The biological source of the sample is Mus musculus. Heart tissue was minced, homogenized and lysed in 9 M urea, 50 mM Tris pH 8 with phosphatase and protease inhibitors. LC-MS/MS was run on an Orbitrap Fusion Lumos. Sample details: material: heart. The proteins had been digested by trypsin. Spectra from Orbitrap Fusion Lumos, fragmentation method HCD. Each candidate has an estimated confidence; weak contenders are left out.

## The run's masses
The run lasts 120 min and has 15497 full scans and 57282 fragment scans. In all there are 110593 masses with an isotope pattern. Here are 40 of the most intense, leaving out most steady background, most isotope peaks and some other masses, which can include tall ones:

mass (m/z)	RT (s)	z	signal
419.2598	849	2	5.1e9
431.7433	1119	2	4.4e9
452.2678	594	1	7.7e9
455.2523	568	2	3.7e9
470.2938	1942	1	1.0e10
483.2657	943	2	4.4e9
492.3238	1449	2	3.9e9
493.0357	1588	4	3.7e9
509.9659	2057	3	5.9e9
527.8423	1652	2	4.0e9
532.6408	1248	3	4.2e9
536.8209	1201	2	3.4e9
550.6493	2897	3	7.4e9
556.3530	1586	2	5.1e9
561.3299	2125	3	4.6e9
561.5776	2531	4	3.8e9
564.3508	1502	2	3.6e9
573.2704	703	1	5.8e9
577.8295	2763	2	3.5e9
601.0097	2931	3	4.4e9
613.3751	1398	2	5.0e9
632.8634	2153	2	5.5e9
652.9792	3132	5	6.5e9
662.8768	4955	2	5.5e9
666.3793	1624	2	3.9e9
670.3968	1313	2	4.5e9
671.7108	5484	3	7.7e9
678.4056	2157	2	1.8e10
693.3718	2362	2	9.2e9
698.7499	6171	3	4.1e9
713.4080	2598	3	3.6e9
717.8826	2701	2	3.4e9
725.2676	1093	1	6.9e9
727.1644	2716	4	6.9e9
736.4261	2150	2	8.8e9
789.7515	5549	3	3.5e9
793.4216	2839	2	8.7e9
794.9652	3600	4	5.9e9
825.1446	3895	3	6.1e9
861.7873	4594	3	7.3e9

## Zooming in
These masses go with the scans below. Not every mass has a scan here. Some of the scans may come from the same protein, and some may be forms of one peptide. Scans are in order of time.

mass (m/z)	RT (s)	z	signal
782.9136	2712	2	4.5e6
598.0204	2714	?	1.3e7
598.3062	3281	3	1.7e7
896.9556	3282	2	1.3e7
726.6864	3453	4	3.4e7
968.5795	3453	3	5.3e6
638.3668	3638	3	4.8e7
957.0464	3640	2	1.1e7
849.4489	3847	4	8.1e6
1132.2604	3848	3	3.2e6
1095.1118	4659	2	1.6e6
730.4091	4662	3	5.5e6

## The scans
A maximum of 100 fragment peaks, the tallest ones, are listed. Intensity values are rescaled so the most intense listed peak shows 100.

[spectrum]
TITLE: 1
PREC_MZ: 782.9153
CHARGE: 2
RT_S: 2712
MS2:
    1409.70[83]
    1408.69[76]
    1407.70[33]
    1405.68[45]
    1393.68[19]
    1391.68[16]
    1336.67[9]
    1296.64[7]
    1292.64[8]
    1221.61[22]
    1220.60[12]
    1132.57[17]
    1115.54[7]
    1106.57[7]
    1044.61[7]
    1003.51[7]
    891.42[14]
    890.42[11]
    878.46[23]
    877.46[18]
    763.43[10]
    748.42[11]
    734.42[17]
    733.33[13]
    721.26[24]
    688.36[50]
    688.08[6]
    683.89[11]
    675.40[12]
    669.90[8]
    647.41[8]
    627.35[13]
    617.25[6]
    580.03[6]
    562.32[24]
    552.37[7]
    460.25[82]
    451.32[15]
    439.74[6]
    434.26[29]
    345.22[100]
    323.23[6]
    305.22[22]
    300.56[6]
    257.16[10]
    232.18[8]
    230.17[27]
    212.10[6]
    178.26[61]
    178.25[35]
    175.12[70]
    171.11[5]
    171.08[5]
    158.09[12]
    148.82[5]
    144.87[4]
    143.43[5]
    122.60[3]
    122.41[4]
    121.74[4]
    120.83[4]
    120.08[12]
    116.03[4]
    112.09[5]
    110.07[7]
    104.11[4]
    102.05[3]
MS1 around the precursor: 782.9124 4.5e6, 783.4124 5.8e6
Best hit: [TMTpro]-EQISDIDDAVR [99%]
Protein: Activated RNA polymerase II transcriptional coactivator p15 (Sub1, P11031)
Fragment assignments: 102.05 immonium E, 112.09 immonium R-NH3, 158.09 y1-NH3, 175.12 y1, 257.16 y2-NH3, 305.22 intact tag, 345.22 y3, 434.26 b1, 460.25 y4, 562.32 b2, 647.41 a3, 675.40 b3, 688.36 y6, 877.46 b5, 890.42 y8, 1003.51 y9, 1220.60 b8

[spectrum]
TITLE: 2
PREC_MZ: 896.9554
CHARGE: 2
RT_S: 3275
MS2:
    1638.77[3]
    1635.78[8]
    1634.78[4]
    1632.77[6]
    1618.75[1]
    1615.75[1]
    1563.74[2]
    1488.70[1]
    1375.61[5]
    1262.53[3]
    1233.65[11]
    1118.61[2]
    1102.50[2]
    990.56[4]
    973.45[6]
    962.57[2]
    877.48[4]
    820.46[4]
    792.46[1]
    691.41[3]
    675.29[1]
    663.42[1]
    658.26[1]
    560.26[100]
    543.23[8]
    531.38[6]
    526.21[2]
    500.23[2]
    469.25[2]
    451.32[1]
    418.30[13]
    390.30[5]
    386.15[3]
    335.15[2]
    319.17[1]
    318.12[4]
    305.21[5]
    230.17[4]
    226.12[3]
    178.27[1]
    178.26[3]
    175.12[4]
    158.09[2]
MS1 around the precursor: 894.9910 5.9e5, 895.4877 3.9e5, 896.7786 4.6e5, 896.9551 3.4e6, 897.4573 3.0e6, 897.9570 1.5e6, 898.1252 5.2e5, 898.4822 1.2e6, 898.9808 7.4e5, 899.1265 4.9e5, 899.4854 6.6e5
Best hit: [TMTpro]-LLC[Carbamidomethyl]EGLQDPQC[Carbamidomethyl]R [99%]
Protein: Ribonuclease inhibitor (Rnh1, Q91VI7)
Fragment assignments: 158.09 y1-NH3, 175.12 y1, 226.12 internal-PQ, 305.21 intact tag, 318.12 y2-NH3, 335.15 y2, 386.15 internal-PQC[Carbamidomethyl], 390.30 a1, 418.30 b1, 531.38 b2, 543.23 y4-NH3, 560.26 y4, 658.26 y5-NH3, 663.42 a3, 675.29 y5, 691.41 b3, 792.46 a4, 820.46 b4, 877.48 b5, 962.57 a6, 973.45 y8, 990.56 b6, 1102.50 y9, 1118.61 b7, 1233.65 b8, 1262.53 y10, 1375.61 y11

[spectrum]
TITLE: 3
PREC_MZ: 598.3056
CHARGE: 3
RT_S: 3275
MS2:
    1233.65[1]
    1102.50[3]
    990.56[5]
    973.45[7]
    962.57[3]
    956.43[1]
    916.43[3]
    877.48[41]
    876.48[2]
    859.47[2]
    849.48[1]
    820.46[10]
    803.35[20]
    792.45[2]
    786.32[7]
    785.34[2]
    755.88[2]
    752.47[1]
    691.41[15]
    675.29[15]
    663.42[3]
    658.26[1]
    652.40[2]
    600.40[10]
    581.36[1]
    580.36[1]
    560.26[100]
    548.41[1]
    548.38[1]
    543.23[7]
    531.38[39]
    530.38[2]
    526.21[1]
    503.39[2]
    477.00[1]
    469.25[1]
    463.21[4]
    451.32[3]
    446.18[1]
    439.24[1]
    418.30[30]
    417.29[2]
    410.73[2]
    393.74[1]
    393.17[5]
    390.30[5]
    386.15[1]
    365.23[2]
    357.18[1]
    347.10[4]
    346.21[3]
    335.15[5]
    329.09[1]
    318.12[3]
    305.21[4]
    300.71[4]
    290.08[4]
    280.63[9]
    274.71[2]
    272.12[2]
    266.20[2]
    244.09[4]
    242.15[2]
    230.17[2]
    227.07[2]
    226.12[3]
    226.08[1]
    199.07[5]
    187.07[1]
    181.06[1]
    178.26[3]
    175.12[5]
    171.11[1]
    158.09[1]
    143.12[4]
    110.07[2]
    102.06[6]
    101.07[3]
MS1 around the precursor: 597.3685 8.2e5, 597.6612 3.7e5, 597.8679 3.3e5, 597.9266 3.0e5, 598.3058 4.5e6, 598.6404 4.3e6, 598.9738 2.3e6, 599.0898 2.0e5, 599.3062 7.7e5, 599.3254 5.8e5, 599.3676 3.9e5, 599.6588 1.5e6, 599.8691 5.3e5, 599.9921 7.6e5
Same neutral mass as scan 2, at another charge and at about the same time. Shared peaks include scan 2's b6, b8, y1, y2, y4, y5, y8 and y9.
Best hit: [TMTpro]-LLC[Carbamidomethyl]EGLQDPQC[Carbamidomethyl]R [99%]
Protein: Ribonuclease inhibitor (Rnh1, Q91VI7)
Fragment assignments: 101.07 immonium Q, 102.06 immonium E, 143.12 internal-GL-CO, 158.09 y1-NH3, 171.11 internal-GL, 175.12 y1, 187.07 internal-EG, 226.12 internal-PQ, 242.15 internal-LQ, 244.09 internal-QD, 272.12 y4-NH3++, 280.63 y4++, 290.08 internal-C[Carbamidomethyl]E, 305.21 intact tag, 318.12 y2-NH3, 329.09 internal-C[Carbamidomethyl]EG-H2O, 335.15 y2, 347.10 internal-C[Carbamidomethyl]EG, 357.18 internal-LQD, 386.15 internal-PQC[Carbamidomethyl], 390.30 a1, 393.17 y6-H2O++, 418.30 b1, 446.18 y3-NH3, 463.21 y3, 503.39 a2, 531.38 b2, 543.23 y4-NH3, 560.26 y4, 658.26 y5-NH3, 663.42 a3, 675.29 y5, 691.41 b3, 785.34 y6-H2O, 786.32 y6-NH3, 803.35 y6, 820.46 b4, 849.48 a5, 859.47 b5-H2O, 877.48 b5, 916.43 y7, 956.43 y8-NH3, 962.57 a6, 973.45 y8, 990.56 b6, 1102.50 y9, 1233.65 b8

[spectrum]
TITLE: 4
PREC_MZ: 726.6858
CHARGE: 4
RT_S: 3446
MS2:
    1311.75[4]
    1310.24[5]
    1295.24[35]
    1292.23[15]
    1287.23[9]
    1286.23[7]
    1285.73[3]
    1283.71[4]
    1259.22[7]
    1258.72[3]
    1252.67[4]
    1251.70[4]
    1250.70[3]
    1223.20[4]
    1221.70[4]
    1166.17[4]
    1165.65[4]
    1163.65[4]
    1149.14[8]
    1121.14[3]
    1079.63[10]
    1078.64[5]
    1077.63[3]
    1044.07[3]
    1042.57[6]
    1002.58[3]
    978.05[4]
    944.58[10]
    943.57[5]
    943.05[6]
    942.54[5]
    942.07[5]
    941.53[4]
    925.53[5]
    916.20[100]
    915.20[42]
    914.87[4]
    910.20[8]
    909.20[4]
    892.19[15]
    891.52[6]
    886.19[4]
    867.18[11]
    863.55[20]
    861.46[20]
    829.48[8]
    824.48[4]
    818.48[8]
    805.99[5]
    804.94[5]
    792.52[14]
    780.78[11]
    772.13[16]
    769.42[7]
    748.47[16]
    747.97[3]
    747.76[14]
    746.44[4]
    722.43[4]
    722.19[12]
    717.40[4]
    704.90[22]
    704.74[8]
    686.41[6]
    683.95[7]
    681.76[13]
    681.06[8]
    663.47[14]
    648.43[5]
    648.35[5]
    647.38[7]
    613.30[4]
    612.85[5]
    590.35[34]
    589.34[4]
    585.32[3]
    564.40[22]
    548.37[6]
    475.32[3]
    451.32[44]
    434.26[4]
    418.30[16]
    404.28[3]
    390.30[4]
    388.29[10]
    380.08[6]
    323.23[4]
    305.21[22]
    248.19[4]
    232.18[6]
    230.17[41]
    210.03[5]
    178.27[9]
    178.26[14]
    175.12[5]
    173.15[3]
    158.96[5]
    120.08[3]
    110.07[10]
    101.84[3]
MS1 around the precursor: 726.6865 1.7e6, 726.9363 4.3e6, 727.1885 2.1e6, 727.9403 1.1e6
Best hit: [TMTpro]-LGDGVDK[TMTpro]DEAK[TMTpro]AEVLK[TMTpro] [99%]
Protein: Cytochrome c oxidase assembly factor 7 (Coa7, Q921H9)
Fragment assignments: 305.21 intact tag, 390.30 a1, 418.30 b1, 451.32 y1, 475.32 b2, 564.40 y2, 590.35 b3, 648.43 y6++, 663.47 y3, 681.06 b11+++, 681.76 y10+++, 683.95 y7++, 704.74 b12+++, 704.90 b8++, 722.19 p-H2O++++, 722.43 p-NH3++++, 746.44 b5, 747.76 b13+++, 748.47 y8++, 769.42 b9++, 772.13 y13+++, 780.78 b14+++, 792.52 y4, 804.94 b10++, 805.99 y9++, 818.48 b15+++, 829.48 y15+++, 861.46 b6, 863.55 y5, 1121.14 b13++

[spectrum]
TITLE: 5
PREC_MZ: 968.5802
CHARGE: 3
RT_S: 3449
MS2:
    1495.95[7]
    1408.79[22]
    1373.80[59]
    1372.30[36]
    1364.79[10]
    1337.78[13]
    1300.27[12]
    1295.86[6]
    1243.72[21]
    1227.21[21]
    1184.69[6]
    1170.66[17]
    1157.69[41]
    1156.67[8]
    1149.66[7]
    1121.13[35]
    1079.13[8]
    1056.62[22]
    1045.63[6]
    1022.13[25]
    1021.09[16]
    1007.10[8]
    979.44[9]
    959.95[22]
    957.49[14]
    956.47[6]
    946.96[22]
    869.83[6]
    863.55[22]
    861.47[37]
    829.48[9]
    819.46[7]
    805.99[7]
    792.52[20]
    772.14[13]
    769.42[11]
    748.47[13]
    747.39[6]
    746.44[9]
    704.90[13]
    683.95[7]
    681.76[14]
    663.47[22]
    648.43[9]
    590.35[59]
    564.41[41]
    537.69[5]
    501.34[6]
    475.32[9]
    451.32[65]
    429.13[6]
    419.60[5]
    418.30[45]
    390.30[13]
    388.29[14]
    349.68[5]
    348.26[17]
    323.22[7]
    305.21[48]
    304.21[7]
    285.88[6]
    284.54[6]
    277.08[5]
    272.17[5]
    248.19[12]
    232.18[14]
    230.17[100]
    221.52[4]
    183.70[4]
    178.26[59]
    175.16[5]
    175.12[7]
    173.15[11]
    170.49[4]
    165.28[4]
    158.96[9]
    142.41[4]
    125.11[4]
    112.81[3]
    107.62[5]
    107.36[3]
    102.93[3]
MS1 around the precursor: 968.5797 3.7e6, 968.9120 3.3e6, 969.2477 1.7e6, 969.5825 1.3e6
The same neutral mass as scan 4, at another charge and at about the same time. Recurring here: scan 4's y4, y5, y6++, y7++, y8++, y9++, y13+++ and y15+++.
Best hit: [TMTpro]-LGDGVDK[TMTpro]DEAK[TMTpro]AEVLK[TMTpro] [99%]
Protein: Cytochrome c oxidase assembly factor 7 (Coa7, Q921H9)
Fragment assignments: 305.21 intact tag, 390.30 a1, 418.30 b1, 451.32 y1, 475.32 b2, 564.41 y2, 590.35 b3, 648.43 y6++, 663.47 y3, 683.95 y7++, 704.90 b8++, 746.44 b5, 748.47 y8++, 769.42 b9++, 772.14 y13+++, 792.52 y4, 805.99 y9++, 829.48 y15+++, 861.47 b6, 863.55 y5, 1021.09 b11++, 1022.13 y10++, 1056.62 b12++, 1121.13 b13++, 1157.69 y13++, 1170.66 b14++, 1227.21 b15++, 1243.72 y15++, 1295.86 y6, 1408.79 b8

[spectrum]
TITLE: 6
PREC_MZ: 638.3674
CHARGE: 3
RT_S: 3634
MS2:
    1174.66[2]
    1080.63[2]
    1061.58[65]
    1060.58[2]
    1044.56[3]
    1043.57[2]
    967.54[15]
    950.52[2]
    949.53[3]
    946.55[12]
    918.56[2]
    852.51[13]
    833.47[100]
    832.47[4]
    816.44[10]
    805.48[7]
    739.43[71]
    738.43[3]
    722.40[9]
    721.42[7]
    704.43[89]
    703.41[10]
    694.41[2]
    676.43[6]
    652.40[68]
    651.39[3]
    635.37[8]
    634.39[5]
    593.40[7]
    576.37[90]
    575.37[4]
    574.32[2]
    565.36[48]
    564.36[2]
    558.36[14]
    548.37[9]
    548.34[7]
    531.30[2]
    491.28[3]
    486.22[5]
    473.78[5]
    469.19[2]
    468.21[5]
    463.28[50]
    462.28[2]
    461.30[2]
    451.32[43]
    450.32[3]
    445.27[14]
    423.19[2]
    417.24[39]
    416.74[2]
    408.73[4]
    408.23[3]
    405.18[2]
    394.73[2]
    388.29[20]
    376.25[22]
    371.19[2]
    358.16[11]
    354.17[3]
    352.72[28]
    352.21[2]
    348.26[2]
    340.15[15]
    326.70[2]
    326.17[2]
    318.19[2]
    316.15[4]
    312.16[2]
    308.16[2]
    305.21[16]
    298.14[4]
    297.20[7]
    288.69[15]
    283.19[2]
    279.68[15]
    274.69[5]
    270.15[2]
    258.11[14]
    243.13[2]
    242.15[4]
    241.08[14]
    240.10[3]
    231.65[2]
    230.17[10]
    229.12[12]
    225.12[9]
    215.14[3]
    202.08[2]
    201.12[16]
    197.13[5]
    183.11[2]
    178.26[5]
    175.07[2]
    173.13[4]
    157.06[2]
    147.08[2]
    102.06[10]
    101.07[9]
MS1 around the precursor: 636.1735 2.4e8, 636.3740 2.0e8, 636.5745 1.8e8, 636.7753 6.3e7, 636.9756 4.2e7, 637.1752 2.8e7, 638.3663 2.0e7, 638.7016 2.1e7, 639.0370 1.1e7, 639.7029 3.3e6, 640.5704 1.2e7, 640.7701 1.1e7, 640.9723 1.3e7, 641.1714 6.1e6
Best hit: [TMTpro]-ASLQELDLSSNK[TMTpro] [99%]
Protein: Ribonuclease inhibitor (Rnh1, Q91VI7)
Fragment assignments: 101.07 immonium Q, 102.06 immonium E, 147.08 internal-SS-CO, 157.06 internal-SS-H2O, 173.13 internal-SL-CO, 175.07 internal-SS, 183.11 internal-SL-H2O, 201.12 internal-SL, 202.08 internal-SN, 215.14 internal-EL-CO, 225.12 internal-EL-H2O, 229.12 internal-LD, 240.10 internal-QE-H2O, 242.15 internal-LQ, 243.13 internal-EL, 258.11 internal-QE, 283.19 y2++, 298.14 internal-DLS-H2O, 305.21 intact tag, 316.15 internal-DLS, 318.19 y3-NH3++, 326.70 y3++, 340.15 internal-ELD-H2O, 348.26 a1, 358.16 internal-ELD, 371.19 internal-LQE, 376.25 b1, 445.27 b2-H2O, 451.32 y1, 463.28 b2, 486.22 internal-QELD, 548.34 y2-NH3, 548.37 a3, 558.36 b3-H2O, 565.36 y2, 576.37 b3, 634.39 y3-H2O, 635.37 y3-NH3, 652.40 y3, 676.43 a4, 704.43 b4, 721.42 y4-H2O, 722.40 y4-NH3, 739.43 y4, 805.48 a5, 816.44 b5-NH3, 833.47 b5, 852.51 y5, 918.56 a6, 946.55 b6, 949.53 y6-H2O, 950.52 y6-NH3, 967.54 y6, 1043.57 b7-H2O, 1044.56 b7-NH3, 1061.58 b7, 1080.63 y7, 1174.66 b8

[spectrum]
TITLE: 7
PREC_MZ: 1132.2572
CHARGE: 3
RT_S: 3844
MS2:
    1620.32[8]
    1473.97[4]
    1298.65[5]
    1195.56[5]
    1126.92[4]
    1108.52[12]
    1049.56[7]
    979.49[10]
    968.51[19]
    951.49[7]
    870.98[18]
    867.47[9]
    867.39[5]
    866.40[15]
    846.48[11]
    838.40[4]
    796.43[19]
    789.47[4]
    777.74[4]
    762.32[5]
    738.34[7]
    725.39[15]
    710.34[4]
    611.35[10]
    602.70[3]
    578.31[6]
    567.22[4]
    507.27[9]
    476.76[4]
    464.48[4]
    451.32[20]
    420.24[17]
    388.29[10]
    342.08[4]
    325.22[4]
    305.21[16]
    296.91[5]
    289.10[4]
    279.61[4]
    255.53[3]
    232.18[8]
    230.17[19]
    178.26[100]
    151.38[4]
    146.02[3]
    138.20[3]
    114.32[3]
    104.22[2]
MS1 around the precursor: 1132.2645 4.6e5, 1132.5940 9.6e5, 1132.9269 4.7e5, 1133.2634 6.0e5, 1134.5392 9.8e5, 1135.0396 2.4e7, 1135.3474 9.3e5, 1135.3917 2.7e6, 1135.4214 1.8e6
Best hit: [TMTpro]-DSAC[Carbamidomethyl]QLESLK[TMTpro]LENC[Carbamidomethyl]GITAANC[Carbamidomethyl]K[TMTpro] [99%]
Protein: Ribonuclease inhibitor (Rnh1, Q91VI7)
Fragment assignments: 289.10 internal-C[Carbamidomethyl]Q, 305.21 intact tag, 420.24 b1, 451.32 y1, 507.27 b2, 578.31 b3, 611.35 y2, 725.39 y3, 738.34 b4, 796.43 y4, 838.40 a5, 866.40 b5, 867.47 y5, 870.98 b10++, 951.49 y6-NH3, 968.51 y6, 979.49 b6, 1108.52 b7, 1195.56 b8, 1298.65 y9

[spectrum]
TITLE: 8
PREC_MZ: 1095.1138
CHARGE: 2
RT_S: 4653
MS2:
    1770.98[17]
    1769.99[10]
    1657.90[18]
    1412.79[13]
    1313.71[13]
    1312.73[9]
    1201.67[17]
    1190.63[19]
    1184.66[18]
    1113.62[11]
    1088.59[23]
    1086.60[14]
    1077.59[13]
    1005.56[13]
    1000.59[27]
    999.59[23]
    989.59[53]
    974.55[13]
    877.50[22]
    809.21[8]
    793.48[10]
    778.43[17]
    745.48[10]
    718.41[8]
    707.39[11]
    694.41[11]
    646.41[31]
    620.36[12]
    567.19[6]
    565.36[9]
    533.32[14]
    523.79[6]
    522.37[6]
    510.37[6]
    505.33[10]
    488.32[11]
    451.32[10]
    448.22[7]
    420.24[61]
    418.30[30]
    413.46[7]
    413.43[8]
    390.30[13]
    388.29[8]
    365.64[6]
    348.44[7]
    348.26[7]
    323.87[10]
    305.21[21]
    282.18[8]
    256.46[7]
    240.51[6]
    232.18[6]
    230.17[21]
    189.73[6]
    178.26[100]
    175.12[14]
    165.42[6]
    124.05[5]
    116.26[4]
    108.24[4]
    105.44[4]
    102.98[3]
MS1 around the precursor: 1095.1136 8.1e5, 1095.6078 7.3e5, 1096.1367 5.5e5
Best hit: [TMTpro]-DISSAVQANPALTELSLR [99%]
Protein: Ribonuclease inhibitor (Rnh1, Q91VI7)
Fragment assignments: 175.12 y1, 282.18 internal-PAL, 305.21 intact tag, 420.24 b1, 488.32 y4, 505.33 a2, 533.32 b2, 620.36 b3, 707.39 b4, 718.41 y6, 778.43 b5, 877.50 b6, 999.59 y9, 1000.59 y9 isotope, 1005.56 b7, 1086.60 p-NH3++, 1113.62 y10, 1184.66 y11, 1190.63 b9, 1312.73 y12, 1769.99 y17, 1770.98 y17 isotope

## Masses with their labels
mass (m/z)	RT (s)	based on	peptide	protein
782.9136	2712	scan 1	[TMTpro]-EQISDIDDAVR	Sub1
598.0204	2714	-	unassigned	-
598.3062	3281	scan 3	[TMTpro]-LLC[Carbamidomethyl]EGLQDPQC[Carbamidomethyl]R	Rnh1
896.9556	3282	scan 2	[TMTpro]-LLC[Carbamidomethyl]EGLQDPQC[Carbamidomethyl]R	Rnh1
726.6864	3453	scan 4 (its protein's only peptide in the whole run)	[TMTpro]-LGDGVDK[TMTpro]DEAK[TMTpro]AEVLK[TMTpro]	Coa7 (rests on one peptide)
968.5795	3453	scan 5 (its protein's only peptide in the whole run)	[TMTpro]-LGDGVDK[TMTpro]DEAK[TMTpro]AEVLK[TMTpro]	Coa7 (rests on one peptide)
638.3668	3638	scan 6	[TMTpro]-ASLQELDLSSNK[TMTpro]	Rnh1
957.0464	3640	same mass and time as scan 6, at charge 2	[TMTpro]-ASLQELDLSSNK[TMTpro]	Rnh1
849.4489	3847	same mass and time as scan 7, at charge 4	[TMTpro]-DSAC[Carbamidomethyl]QLESLK[TMTpro]LENC[Carbamidomethyl]GITAANC[Carbamidomethyl]K[TMTpro]	Rnh1
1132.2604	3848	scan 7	[TMTpro]-DSAC[Carbamidomethyl]QLESLK[TMTpro]LENC[Carbamidomethyl]GITAANC[Carbamidomethyl]K[TMTpro]	Rnh1
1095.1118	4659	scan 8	[TMTpro]-DISSAVQANPALTELSLR	Rnh1
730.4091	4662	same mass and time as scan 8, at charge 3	[TMTpro]-DISSAVQANPALTELSLR	Rnh1

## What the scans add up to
- Scans 2, 3, 6, 7 and 8: 4 peptides of Ribonuclease inhibitor (Rnh1, Q91VI7). These scans cover residues 42-59, 127-138, 191-212 and 222-233 of its 456 residues.